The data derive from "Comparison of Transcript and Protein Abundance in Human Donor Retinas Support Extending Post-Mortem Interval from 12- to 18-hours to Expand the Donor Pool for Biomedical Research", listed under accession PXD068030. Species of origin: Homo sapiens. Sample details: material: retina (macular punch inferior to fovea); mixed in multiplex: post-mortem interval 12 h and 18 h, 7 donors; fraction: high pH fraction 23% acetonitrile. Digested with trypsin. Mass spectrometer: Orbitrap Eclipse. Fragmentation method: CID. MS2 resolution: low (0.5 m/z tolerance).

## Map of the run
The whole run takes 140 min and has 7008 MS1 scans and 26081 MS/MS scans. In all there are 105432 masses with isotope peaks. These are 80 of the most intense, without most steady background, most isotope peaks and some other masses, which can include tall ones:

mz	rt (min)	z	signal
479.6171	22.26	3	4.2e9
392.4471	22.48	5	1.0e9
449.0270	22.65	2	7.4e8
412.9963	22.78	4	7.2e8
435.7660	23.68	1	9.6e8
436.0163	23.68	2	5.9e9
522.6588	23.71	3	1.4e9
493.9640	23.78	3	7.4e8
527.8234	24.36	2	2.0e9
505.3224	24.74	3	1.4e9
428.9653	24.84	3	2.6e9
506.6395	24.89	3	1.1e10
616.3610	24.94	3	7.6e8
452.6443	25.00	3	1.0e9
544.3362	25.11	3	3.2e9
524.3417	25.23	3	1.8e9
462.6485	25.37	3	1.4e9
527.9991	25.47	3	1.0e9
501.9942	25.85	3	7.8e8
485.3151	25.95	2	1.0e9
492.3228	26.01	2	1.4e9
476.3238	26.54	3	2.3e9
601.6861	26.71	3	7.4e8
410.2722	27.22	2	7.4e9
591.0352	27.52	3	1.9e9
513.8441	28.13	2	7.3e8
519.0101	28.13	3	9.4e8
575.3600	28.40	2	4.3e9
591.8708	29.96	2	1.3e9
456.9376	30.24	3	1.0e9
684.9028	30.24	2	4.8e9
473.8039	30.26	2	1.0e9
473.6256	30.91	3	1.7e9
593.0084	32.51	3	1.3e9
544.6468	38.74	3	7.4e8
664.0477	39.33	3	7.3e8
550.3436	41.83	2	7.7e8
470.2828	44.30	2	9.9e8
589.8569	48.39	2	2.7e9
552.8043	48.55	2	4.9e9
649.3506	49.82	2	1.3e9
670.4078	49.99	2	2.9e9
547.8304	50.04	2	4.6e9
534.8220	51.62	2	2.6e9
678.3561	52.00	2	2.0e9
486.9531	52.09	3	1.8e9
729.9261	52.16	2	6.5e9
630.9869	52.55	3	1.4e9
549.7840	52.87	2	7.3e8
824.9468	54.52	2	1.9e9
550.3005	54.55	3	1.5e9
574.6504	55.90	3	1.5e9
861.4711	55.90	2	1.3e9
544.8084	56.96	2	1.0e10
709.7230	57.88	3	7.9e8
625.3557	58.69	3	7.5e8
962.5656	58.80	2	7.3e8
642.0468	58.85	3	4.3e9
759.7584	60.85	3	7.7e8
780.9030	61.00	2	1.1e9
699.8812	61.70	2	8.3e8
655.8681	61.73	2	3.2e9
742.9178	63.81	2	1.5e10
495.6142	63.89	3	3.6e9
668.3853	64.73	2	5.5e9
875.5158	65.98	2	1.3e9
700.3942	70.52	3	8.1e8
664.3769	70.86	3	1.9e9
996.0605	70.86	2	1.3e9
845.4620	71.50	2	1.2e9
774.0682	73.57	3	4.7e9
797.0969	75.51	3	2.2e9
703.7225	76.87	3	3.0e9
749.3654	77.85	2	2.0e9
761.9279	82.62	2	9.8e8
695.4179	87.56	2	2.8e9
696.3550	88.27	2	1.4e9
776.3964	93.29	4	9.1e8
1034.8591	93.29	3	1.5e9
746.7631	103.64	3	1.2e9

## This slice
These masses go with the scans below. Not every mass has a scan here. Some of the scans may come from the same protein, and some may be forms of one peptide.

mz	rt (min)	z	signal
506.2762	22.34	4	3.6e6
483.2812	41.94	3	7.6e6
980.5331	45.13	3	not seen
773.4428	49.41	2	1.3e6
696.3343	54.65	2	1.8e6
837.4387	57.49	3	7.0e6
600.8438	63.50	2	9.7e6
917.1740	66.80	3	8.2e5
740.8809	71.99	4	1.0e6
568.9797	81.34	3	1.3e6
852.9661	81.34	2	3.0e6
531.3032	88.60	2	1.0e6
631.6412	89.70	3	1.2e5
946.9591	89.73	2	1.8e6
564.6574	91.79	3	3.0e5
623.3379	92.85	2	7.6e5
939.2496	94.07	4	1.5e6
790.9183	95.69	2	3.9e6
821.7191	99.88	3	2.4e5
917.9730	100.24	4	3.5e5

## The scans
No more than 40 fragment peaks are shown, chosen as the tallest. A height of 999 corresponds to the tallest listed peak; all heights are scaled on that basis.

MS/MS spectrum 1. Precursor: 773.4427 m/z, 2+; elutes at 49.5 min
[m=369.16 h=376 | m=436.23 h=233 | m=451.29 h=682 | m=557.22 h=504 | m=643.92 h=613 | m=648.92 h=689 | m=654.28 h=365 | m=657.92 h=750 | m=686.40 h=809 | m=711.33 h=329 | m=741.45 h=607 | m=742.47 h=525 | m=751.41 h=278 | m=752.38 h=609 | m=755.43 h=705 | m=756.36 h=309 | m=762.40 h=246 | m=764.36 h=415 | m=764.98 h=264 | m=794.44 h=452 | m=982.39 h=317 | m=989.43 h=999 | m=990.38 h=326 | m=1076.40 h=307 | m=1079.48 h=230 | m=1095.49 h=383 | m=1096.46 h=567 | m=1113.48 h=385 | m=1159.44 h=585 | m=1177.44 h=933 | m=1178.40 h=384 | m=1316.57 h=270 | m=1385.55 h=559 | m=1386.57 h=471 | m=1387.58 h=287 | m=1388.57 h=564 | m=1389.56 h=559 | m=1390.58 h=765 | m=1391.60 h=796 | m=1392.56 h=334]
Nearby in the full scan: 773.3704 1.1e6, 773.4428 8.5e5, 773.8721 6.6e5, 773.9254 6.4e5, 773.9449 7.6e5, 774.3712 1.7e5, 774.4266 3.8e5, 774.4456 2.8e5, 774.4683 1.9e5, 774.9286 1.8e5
Call: (tmtpro)-QFGDTEIK(tmtpro) (confidence 0.90)
Peak annotations:
| m/z | ion |
|---|---|
| 451.29 | y1 |
| 794.44 | y4 |
| 1113.48 | y7 |
| 557.22 | y7(2+) |
| 752.38 | b4 |
| 982.39 | b6 |
| 1095.49 | b7 |
| 764.36 | precursor-H2O(2+) |

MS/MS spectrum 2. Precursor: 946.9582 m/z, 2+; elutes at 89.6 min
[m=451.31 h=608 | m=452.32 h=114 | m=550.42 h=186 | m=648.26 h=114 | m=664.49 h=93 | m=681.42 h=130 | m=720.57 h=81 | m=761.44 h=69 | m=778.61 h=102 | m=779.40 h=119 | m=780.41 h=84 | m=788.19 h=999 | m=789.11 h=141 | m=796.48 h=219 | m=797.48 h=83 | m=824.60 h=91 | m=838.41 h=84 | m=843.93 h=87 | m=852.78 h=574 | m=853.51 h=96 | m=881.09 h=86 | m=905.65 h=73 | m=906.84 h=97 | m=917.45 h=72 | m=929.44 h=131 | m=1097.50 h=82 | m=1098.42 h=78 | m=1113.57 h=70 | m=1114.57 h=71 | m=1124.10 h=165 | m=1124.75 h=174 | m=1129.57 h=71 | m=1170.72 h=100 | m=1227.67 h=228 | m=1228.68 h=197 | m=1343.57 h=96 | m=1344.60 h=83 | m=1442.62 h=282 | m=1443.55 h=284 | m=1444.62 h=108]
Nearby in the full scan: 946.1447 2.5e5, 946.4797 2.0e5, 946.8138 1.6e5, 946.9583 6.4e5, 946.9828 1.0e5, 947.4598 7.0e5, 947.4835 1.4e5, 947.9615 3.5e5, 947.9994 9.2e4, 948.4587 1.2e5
Call: (ac)-M(ox)EPSYGGGLFDMVK(tmtpro) (confidence 0.99)
Peak annotations:
| m/z | ion |
|---|---|
| 451.31 | y1 |
| 550.42 | y2 |
| 681.42 | y3 |
| 796.48 | y4 |
| 1113.57 | y7 |
| 1170.72 | y8 |
| 1227.67 | y9 |
| 788.19 | y12(2+) |
| 852.78 | y13(2+) |
| 1097.50 | b10 |
| 1343.57 | b12 |
| 1442.62 | b13 |
| 664.49 | y3-NH3 |
| 779.40 | y4-NH3 |
| 648.26 | b5-H2O |
| 452.32 | y1 iso1 |
| 797.48 | y4 iso1 |
| 1228.68 | y9 iso1 |
| 1344.60 | b12 iso1 |
| 1443.55 | b13 iso1 |

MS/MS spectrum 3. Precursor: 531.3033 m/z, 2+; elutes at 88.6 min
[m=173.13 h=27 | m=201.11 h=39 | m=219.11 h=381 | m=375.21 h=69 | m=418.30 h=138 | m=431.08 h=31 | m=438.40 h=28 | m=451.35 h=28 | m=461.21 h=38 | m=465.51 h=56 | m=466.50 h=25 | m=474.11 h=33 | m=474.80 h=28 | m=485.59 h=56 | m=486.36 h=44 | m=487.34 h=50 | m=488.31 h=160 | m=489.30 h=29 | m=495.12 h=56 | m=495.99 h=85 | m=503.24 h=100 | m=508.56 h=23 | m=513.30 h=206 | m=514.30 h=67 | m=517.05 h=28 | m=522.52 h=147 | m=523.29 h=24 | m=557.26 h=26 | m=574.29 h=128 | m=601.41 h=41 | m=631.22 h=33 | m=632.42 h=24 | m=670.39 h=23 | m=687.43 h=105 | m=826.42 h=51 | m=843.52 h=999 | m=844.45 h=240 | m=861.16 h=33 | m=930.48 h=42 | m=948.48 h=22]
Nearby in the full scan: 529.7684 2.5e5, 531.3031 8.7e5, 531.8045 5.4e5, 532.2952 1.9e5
Call: (ac)-APYSLLVTR (confidence 0.98)
Peak annotations:
| m/z | ion |
|---|---|
| 375.21 | y3 |
| 488.31 | y4 |
| 601.41 | y5 |
| 948.48 | y8 |
| 474.80 | y8(2+) |
| 461.21 | b4 |
| 574.29 | b5 |
| 687.43 | b6 |
| 930.48 | y8-H2O |
| 522.52 | precursor-H2O(2+) |
| 489.30 | y4 iso1 |

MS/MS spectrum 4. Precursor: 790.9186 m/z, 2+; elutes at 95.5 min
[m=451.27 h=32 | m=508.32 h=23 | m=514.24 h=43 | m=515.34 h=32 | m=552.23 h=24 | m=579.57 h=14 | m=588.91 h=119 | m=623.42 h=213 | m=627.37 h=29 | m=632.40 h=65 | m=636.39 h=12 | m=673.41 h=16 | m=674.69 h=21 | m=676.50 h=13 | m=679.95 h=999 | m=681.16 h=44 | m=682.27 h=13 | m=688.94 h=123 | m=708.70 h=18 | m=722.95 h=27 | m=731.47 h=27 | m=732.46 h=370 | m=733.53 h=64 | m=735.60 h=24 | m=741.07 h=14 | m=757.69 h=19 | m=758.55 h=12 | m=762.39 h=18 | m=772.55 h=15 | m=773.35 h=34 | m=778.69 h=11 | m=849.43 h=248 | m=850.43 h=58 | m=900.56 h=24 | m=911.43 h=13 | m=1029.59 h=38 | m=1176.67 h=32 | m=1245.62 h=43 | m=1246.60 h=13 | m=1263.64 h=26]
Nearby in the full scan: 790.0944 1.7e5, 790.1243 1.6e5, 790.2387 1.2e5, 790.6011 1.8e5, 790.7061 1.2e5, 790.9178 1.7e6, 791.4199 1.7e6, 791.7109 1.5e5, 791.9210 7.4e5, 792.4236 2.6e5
Call: (tmtpro)-AEAGVPAEFSIW (confidence 0.90)
Peak annotations:
| m/z | ion |
|---|---|
| 552.23 | y4 |
| 849.43 | y7 |
| 732.46 | b5 |
| 900.56 | b7 |
| 1029.59 | b8 |
| 1176.67 | b9 |
| 1263.64 | b10 |
| 1245.62 | b10-H2O |
| 733.53 | b5 iso1 |
| 850.43 | y7 iso1 |
| 1246.60 | b10-H2O iso1 |

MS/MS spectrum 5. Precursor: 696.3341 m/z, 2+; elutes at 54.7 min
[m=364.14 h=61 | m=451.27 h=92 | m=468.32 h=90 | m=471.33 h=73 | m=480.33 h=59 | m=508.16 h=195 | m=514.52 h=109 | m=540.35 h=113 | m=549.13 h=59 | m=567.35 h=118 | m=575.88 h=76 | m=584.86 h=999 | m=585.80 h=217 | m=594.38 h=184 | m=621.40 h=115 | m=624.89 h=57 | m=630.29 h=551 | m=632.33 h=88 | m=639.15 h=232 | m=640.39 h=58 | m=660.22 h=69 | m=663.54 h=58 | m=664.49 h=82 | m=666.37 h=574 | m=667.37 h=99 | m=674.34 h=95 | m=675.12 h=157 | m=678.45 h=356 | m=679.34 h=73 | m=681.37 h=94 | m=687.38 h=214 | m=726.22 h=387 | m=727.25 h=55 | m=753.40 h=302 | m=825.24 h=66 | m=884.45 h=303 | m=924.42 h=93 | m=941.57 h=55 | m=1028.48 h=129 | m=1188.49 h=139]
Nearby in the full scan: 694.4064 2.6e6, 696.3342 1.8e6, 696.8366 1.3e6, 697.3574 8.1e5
Call: (tmtpro)-YVVSMGSC(cam)AN (confidence 0.99)
Peak annotations:
| m/z | ion |
|---|---|
| 364.14 | y3 |
| 451.27 | y4 |
| 508.16 | y5 |
| 639.15 | y6 |
| 726.22 | y7 |
| 825.24 | y8 |
| 924.42 | y9 |
| 468.32 | b1 |
| 567.35 | b2 |
| 666.37 | b3 |
| 753.40 | b4 |
| 884.45 | b5 |
| 941.57 | b6 |
| 1028.48 | b7 |
| 1188.49 | b8 |
| 687.38 | precursor-H2O(2+) |
| 667.37 | b3 iso1 |
| 727.25 | y7 iso1 |

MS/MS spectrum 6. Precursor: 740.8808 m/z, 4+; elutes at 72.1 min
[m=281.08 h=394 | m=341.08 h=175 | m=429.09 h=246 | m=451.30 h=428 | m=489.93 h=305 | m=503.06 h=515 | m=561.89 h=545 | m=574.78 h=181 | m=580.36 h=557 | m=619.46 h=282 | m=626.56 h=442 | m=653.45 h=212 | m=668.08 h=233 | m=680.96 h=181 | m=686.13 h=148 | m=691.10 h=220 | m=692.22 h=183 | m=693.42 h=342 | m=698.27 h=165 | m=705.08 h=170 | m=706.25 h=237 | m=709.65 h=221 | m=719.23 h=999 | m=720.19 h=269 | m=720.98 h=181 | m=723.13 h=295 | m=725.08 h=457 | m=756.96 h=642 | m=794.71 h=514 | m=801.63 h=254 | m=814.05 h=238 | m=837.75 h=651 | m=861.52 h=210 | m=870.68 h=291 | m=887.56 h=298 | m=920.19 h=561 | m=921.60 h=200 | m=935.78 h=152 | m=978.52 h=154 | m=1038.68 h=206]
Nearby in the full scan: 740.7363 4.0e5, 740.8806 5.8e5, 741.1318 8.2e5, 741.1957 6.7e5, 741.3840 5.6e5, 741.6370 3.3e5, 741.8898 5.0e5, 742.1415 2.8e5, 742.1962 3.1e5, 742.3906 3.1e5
Call: (tmtpro)-VAM(ox)SHFEPN(deam)EYIHYDLLEK(tmtpro) (confidence 0.95)
Peak annotations:
| m/z | ion |
|---|---|
| 451.30 | y1 |
| 580.36 | y2 |
| 693.42 | y3 |
| 921.60 | y5 |
| 920.19 | y12(2+) |
| 561.89 | b7(2+) |
| 870.68 | b12(2+) |
| 626.56 | b13(3+) |
| 680.96 | b14(3+) |
| 719.23 | b15(3+) |
| 756.96 | b16(3+) |
| 794.71 | b17(3+) |
| 837.75 | b18(3+) |
| 861.52 | b12-H2O(2+) |
| 668.08 | b9(2+) or y8(2+) |
| 814.05 | b11(2+) or y10(2+) |

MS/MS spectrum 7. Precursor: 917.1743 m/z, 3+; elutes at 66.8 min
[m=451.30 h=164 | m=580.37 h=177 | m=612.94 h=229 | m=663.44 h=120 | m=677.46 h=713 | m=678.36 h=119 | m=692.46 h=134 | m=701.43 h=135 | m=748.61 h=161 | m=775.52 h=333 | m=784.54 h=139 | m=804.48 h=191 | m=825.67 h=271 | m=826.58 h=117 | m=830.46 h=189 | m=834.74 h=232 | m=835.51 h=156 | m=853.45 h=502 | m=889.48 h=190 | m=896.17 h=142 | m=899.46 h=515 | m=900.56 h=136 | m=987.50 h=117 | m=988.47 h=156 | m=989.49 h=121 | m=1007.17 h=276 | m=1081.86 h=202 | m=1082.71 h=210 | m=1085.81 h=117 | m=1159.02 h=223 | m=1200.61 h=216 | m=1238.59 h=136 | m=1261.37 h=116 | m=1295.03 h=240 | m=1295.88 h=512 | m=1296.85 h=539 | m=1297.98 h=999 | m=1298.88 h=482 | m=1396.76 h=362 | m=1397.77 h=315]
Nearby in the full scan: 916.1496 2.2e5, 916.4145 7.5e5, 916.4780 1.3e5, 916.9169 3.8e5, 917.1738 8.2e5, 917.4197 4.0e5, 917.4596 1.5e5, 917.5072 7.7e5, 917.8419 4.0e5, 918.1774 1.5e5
Call: (tmtpro)-EAGTK(tmtpro)EEPVTADVINPMALR (confidence 0.90)
Peak annotations:
| m/z | ion |
|---|---|
| 701.43 | y6 |
| 1200.61 | y11 |
| 1396.76 | y13 |
| 1159.02 | y19(2+) |
| 663.44 | b4 |
| 612.94 | b6(2+) |
| 677.46 | b7(2+) |
| 775.52 | b9(2+) |
| 1085.81 | y17-H2O(2+) |
| 1397.77 | y13 iso1 |

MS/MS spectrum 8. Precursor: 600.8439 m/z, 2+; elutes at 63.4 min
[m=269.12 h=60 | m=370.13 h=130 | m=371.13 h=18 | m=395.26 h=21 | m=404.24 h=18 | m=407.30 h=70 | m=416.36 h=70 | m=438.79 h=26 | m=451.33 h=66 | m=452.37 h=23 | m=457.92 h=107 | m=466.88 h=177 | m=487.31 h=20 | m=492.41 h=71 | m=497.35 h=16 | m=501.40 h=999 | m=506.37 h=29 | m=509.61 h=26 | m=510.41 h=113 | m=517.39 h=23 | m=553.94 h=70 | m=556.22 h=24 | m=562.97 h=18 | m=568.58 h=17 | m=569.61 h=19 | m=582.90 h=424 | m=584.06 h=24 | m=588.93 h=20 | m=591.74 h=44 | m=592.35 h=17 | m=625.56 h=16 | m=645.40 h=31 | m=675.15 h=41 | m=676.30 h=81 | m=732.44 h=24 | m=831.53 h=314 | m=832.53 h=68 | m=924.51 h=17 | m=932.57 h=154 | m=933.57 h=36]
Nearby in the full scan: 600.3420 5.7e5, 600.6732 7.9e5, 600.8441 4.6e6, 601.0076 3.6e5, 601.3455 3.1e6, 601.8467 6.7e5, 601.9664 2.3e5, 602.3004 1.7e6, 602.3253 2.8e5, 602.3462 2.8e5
Call: (tmtpro)-VIQSVTSY (confidence 0.99)
Peak annotations:
| m/z | ion |
|---|---|
| 269.12 | y2 |
| 370.13 | y3 |
| 556.22 | y5 |
| 404.24 | b1 |
| 517.39 | b2 |
| 645.40 | b3 |
| 732.44 | b4 |
| 831.53 | b5 |
| 932.57 | b6 |
| 451.33 | y4-H2O |
| 591.74 | precursor-H2O(2+) |
| 371.13 | y3 iso1 |
| 452.37 | y4-H2O iso1 |
| 832.53 | b5 iso1 |
| 933.57 | b6 iso1 |

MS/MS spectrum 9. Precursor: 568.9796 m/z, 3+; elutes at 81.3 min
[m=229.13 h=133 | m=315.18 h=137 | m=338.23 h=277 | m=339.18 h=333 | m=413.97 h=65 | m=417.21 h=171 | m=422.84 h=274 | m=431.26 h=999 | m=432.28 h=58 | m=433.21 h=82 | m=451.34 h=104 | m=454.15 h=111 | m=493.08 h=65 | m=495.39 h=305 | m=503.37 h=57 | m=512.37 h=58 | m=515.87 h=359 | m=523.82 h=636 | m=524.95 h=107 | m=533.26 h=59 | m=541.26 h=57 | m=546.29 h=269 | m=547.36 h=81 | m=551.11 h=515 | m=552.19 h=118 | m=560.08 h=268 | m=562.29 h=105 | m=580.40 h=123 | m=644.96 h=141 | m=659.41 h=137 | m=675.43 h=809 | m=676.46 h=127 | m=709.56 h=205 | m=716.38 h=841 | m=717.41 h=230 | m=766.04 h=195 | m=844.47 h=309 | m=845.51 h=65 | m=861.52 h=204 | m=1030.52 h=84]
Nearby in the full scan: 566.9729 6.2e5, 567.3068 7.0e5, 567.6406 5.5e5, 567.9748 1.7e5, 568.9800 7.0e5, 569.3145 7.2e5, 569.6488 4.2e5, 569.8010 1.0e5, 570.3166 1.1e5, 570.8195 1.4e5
Call: (tmtpro)-QELWQGLEELR (confidence 0.99)
Peak annotations:
| m/z | ion |
|---|---|
| 417.21 | y3 |
| 546.29 | y4 |
| 659.41 | y5 |
| 716.38 | y6 |
| 844.47 | y7 |
| 422.84 | y7(2+) |
| 1030.52 | y8 |
| 515.87 | y8(2+) |
| 433.21 | b1 |
| 562.29 | b2 |
| 675.43 | b3 |
| 338.23 | b3(2+) |
| 861.52 | b4 |
| 431.26 | b4(2+) |
| 495.39 | b5(2+) |
| 523.82 | b6(2+) |
| 580.40 | b7(2+) |
| 644.96 | b8(2+) |
| 709.56 | b9(2+) |
| 766.04 | b10(2+) |
| 413.97 | y7-H2O(2+) |
| 547.36 | y4 iso1 |
| 676.46 | b3 iso1 |
| 717.41 | y6 iso1 |
| 845.51 | y7 iso1 |

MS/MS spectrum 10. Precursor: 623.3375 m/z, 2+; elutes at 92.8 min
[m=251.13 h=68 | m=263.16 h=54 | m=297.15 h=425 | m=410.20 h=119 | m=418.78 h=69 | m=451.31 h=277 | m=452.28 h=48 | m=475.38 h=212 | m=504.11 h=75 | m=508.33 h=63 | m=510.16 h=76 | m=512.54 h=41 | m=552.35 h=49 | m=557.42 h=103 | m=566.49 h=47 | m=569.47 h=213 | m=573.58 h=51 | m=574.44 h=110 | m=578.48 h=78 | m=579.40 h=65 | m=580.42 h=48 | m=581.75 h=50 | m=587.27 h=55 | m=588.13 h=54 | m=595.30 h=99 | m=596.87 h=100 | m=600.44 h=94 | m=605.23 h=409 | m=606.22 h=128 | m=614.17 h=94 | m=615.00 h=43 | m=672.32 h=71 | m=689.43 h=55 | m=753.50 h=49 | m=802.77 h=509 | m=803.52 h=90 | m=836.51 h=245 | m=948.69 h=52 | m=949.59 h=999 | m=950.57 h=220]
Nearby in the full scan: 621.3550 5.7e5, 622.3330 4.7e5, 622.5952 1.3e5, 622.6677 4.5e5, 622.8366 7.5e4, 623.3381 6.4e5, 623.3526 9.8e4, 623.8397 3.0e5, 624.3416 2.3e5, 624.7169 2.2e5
Call: (tmtpro)-VGIDFLN(deam)Y (confidence 0.90)
Peak annotations:
| m/z | ion |
|---|---|
| 297.15 | y2 |
| 410.20 | y3 |
| 672.32 | y5 |
| 574.44 | b3 |
| 689.43 | b4 |
| 836.51 | b5 |
| 949.59 | b6 |
| 557.42 | y4 or b3-NH3 |
| 614.17 | precursor-H2O(2+) |
| 950.57 | b6 iso1 |

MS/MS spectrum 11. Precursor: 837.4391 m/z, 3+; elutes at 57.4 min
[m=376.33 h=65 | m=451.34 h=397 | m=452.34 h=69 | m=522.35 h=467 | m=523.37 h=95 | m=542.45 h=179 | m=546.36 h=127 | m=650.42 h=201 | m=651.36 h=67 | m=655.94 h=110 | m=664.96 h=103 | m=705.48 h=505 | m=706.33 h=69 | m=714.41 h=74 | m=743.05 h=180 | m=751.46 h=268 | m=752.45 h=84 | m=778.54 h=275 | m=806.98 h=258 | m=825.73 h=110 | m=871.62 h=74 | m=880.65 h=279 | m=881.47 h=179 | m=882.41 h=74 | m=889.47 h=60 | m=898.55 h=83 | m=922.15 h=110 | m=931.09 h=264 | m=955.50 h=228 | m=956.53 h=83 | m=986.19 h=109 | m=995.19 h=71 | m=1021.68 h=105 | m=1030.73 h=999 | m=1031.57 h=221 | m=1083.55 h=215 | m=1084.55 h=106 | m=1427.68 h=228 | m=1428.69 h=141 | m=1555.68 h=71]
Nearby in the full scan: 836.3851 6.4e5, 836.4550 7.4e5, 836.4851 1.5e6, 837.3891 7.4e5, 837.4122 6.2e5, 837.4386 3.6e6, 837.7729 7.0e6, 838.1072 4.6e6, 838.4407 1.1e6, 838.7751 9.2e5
Call: (tmtpro)-AAVN(deam)GYSGSDTVGAGFTQAK(tmtpro) (confidence 0.85)
Peak annotations:
| m/z | ion |
|---|---|
| 451.34 | y1 |
| 522.35 | y2 |
| 650.42 | y3 |
| 751.46 | y4 |
| 898.55 | y5 |
| 955.50 | y6 |
| 1083.55 | y8 |
| 542.45 | y8(2+) |
| 546.36 | b3 |
| 664.96 | b11(2+) |
| 1427.68 | b12 |
| 714.41 | b12(2+) |
| 743.05 | b13(2+) |
| 1555.68 | b14 |
| 778.54 | b14(2+) |
| 880.65 | b16(2+) |
| 931.09 | b17(2+) |
| 995.19 | b18(2+) |
| 1030.73 | b19(2+) |
| 655.94 | b11-H2O(2+) |
| 705.48 | b12-H2O(2+) |
| 871.62 | b16-H2O(2+) |
| 922.15 | b17-H2O(2+) |
| 986.19 | b18-H2O(2+) |
| 1021.68 | b19-H2O(2+) |
| 452.34 | y1 iso1 |
| 523.37 | y2 iso1 |
| 651.36 | y3 iso1 |
| 752.45 | y4 iso1 |
| 956.53 | y6 iso1 |
| 1084.55 | y8 iso1 |
| 1428.69 | b12 iso1 |

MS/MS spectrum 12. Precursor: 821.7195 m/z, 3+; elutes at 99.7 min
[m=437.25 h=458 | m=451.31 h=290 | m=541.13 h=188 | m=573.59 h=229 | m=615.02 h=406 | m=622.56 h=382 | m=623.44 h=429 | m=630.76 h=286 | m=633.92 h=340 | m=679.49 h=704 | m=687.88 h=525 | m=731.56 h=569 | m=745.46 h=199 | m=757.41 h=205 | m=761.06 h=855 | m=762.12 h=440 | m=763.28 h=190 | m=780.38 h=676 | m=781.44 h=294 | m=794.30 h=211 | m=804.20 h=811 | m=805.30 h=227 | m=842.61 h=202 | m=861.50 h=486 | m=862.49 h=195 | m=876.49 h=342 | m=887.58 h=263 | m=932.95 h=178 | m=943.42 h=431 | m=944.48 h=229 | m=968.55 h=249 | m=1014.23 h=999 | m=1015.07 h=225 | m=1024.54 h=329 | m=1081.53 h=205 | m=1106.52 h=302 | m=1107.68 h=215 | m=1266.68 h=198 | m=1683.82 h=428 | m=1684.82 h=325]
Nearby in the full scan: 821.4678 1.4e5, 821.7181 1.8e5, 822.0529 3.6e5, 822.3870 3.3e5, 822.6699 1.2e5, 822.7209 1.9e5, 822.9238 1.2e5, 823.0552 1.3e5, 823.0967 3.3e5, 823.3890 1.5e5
Call: (tmtpro)-DLGDGVYGFEYYPM(ox)VPGTY (confidence 0.80); (tmtpro)-DLGDGVYGFEYYP(ox)MVPGTY (confidence 0.10)
Localization is not certain.
Peak annotations, assuming the first:
| m/z | ion |
|---|---|
| 437.25 | y4 |
| 780.38 | y7 |
| 943.42 | y8 |
| 1106.52 | y9 |
| 861.50 | b6 |
| 1024.54 | b7 |
| 1081.53 | b8 |
| 615.02 | b9(2+) |
| 679.49 | b10(2+) |
| 761.06 | b11(2+) |
| 1683.82 | b12 |
| 842.61 | b12(2+) |
| 1014.23 | b15(2+) |
| 781.44 | y7 iso1 |
| 862.49 | b6 iso1 |
| 944.48 | y8 iso1 |
| 1107.68 | y9 iso1 |
| 1684.82 | b12 iso1 |

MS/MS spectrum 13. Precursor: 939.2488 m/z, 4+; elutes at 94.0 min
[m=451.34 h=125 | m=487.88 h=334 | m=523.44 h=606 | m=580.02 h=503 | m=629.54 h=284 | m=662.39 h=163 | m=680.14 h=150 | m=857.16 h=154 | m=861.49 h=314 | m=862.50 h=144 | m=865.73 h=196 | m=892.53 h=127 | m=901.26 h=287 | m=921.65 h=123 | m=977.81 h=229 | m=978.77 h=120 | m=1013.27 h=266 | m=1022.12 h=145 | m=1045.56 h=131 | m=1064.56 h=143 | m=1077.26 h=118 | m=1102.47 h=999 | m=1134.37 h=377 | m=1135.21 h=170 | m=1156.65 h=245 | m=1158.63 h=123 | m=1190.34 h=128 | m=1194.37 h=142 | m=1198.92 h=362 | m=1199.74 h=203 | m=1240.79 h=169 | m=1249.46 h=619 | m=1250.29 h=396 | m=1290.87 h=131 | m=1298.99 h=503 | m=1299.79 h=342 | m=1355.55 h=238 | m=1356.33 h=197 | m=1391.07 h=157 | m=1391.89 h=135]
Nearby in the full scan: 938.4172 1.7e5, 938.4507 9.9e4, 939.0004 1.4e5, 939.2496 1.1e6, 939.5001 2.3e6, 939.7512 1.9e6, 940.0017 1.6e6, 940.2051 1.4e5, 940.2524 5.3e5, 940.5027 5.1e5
Call: (tmtpro)-DLEAQIAIVTENQALQQQLHQEQEQLYLR (confidence 0.90)
Peak annotations:
| m/z | ion |
|---|---|
| 451.34 | y3 |
| 857.16 | y13(2+) |
| 977.81 | y15(2+) |
| 1013.27 | y16(2+) |
| 1077.26 | y17(2+) |
| 1134.37 | y18(2+) |
| 1198.92 | y19(2+) |
| 1249.46 | y20(2+) |
| 1298.99 | y21(2+) |
| 1355.55 | y22(2+) |
| 1391.07 | y23(2+) |
| 662.39 | b3 |
| 861.49 | b5 |
| 487.88 | b6(2+) |
| 1045.56 | b7 |
| 523.44 | b7(2+) |
| 1158.63 | b8 |
| 580.02 | b8(2+) |
| 629.54 | b9(2+) |
| 680.14 | b10(2+) |
| 901.26 | b14(2+) |
| 1240.79 | b9-NH3 or y20-NH3(2+) |
| 862.50 | b5 iso1 |

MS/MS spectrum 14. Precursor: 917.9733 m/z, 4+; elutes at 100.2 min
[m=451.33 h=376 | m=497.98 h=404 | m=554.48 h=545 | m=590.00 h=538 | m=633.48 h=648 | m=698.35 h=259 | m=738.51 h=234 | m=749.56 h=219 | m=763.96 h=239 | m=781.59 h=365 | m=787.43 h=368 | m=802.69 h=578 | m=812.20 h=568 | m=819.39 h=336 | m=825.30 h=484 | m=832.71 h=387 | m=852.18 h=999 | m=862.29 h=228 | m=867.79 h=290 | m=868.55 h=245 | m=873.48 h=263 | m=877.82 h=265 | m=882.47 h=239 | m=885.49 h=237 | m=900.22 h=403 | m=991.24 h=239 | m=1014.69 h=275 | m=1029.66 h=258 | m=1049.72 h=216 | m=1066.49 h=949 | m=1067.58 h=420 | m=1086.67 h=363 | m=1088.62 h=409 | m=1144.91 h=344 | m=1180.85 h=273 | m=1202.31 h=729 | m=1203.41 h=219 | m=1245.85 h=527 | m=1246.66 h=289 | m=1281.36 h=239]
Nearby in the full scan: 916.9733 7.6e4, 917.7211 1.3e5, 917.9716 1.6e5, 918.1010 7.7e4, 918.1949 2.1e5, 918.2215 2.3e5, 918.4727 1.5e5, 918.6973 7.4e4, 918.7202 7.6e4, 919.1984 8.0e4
Call: (tmtpro)-QAAYQAGLASPENSEQLIIALEPEAASIYC(cam)R with an M+1 precursor (confidence 0.90)
Peak annotations:
| m/z | ion |
|---|---|
| 698.35 | y5 |
| 1066.49 | y9 |
| 1202.31 | y21(2+) |
| 1245.85 | y22(2+) |
| 1281.36 | y23(2+) |
| 738.51 | b4 |
| 1088.62 | b18(2+) |
| 1180.85 | b20(2+) |
| 497.98 | y3 or b7(2+) |
| 1067.58 | y9 iso1 |

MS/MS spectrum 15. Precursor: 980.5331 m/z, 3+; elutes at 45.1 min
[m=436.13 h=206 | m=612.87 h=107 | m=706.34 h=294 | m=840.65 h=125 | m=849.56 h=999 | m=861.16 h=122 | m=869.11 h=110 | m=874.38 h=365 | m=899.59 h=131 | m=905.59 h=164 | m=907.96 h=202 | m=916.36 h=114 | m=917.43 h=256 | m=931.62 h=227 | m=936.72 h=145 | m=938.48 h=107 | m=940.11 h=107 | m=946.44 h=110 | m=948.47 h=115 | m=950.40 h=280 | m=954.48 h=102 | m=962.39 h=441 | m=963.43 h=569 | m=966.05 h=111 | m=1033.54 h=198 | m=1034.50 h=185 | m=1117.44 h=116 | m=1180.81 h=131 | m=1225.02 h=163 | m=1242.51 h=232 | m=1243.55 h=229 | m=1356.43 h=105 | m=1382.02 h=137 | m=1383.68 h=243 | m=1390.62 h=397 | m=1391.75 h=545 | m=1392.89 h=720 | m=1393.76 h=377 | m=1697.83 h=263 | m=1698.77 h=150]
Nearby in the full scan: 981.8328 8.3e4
Call: (tmtpro)-GEGGTPAPASLPGGSK(tmtpro)EEEEK(tmtpro) (confidence 0.90)
Peak annotations:
| m/z | ion |
|---|---|
| 1697.83 | y10 |
| 849.56 | y10(2+) |
| 1033.54 | y14(2+) |
| 1117.44 | y16(2+) |
| 1225.02 | y19(2+) |
| 706.34 | b5 |
| 874.38 | b7 |
| 1242.51 | b11 |
| 1180.81 | b19(2+) |
| 950.40 | y5-NH3 |
| 612.87 | b11-H2O(2+) |
| 1243.55 | b11 iso1 |
| 1698.77 | y10 iso1 |

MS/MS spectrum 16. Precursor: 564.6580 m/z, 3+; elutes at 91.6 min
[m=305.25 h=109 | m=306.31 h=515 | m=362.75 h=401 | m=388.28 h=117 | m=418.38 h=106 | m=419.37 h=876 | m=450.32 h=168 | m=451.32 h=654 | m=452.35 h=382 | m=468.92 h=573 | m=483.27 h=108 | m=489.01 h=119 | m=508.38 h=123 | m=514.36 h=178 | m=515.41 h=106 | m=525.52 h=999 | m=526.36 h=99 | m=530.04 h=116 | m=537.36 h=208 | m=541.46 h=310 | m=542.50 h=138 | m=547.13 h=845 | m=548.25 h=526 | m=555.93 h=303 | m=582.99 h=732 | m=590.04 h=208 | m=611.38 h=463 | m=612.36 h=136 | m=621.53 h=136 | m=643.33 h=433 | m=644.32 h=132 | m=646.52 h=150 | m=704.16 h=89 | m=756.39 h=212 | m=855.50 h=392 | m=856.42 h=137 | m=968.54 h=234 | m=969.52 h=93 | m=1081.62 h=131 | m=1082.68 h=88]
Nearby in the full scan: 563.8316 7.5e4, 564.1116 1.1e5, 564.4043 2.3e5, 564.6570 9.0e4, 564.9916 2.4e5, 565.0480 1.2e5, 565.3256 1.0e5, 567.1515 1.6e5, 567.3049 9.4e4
Call: GDLDLELVLLC(cam)K(tmtpro) (confidence 0.99)
Peak annotations:
| m/z | ion |
|---|---|
| 451.32 | y1 |
| 611.38 | y2 |
| 306.31 | y2(2+) |
| 362.75 | y3(2+) |
| 468.92 | y5(2+) |
| 525.52 | y6(2+) |
| 590.04 | y7(2+) |
| 646.52 | y8(2+) |
| 704.16 | y9(2+) |
| 514.36 | b5 |
| 643.33 | b6 |
| 756.39 | b7 |
| 855.50 | b8 |
| 968.54 | b9 |
| 1081.62 | b10 |
| 541.46 | b10(2+) |
| 621.53 | b11(2+) |
| 419.37 | b8-H2O(2+) or y4(2+) |
| 612.36 | y2 iso1 |
| 644.32 | b6 iso1 |
| 856.42 | b8 iso1 |
| 969.52 | b9 iso1 |
| 1082.68 | b10 iso1 |

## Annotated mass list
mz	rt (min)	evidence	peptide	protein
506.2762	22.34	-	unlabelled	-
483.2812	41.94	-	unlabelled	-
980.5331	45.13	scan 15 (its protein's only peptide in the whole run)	(tmtpro)-GEGGTPAPASLPGGSK(tmtpro)EEEEK(tmtpro)	ZNF385A (rests on one peptide)
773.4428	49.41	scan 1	(tmtpro)-QFGDTEIK(tmtpro)	HSPA12A (or a close relative)
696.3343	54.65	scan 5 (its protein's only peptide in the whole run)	(tmtpro)-YVVSMGSC(cam)AN	NDUFS7 (rests on one peptide)
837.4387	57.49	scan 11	(tmtpro)-AAVN(deam)GYSGSDTVGAGFTQAK(tmtpro)	HSPA12A
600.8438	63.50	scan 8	(tmtpro)-VIQSVTSY	DNAJC6
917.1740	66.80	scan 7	(tmtpro)-EAGTK(tmtpro)EEPVTADVINPMALR	SART1
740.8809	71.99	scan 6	(tmtpro)-VAM(ox)SHFEPN(deam)EYIHYDLLEK(tmtpro)	ACO2
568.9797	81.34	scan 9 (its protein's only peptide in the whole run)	(tmtpro)-QELWQGLEELR	PPP2R5B (rests on one peptide)
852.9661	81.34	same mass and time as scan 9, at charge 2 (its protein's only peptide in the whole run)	(tmtpro)-QELWQGLEELR	PPP2R5B (rests on one peptide)
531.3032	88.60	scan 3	(ac)-APYSLLVTR	ACO2
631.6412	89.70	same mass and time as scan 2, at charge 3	(ac)-M(ox)EPSYGGGLFDMVK(tmtpro)	DNAJC6
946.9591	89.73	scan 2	(ac)-M(ox)EPSYGGGLFDMVK(tmtpro)	DNAJC6
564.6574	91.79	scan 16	GDLDLELVLLC(cam)K(tmtpro)	ILF3
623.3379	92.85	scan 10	(tmtpro)-VGIDFLN(deam)Y	HSPA12A
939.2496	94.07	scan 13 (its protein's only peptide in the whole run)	(tmtpro)-DLEAQIAIVTENQALQQQLHQEQEQLYLR	PGS1 (rests on one peptide)
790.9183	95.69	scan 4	(tmtpro)-AEAGVPAEFSIW	FLNA
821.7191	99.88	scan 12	(tmtpro)-DLGDGVYGFEYYPM(ox)VPGTY (site uncertain)	FLNA
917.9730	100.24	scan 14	(tmtpro)-QAAYQAGLASPENSEQLIIALEPEAASIYC(cam)R with an M+1 precursor	HSPA12A

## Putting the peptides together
- Scans 1, 10, 11 and 14: 4 peptides of Heat shock 70 kDa protein 12A (HSPA12A, O43301). These scans cover residues 217-247, 261-280, 647-654 and 668-675 of its 675 residues. 1 of the peptides could also come from a close relative.
- Scans 2 and 8: 2 peptides of Auxilin (DNAJC6, O75061). These scans cover residues 14-27 and 52-59 of its 913 residues.
- Scans 3 and 6: 2 peptides of Aconitate hydratase, mitochondrial (ACO2, Q99798). These scans cover residues 2-10 and 32-50 of its 780 residues.
- Scans 4 and 12: 2 peptides of Filamin-A (FLNA, P21333). These scans cover residues 532-550 and 2251-2262 of its 2647 residues.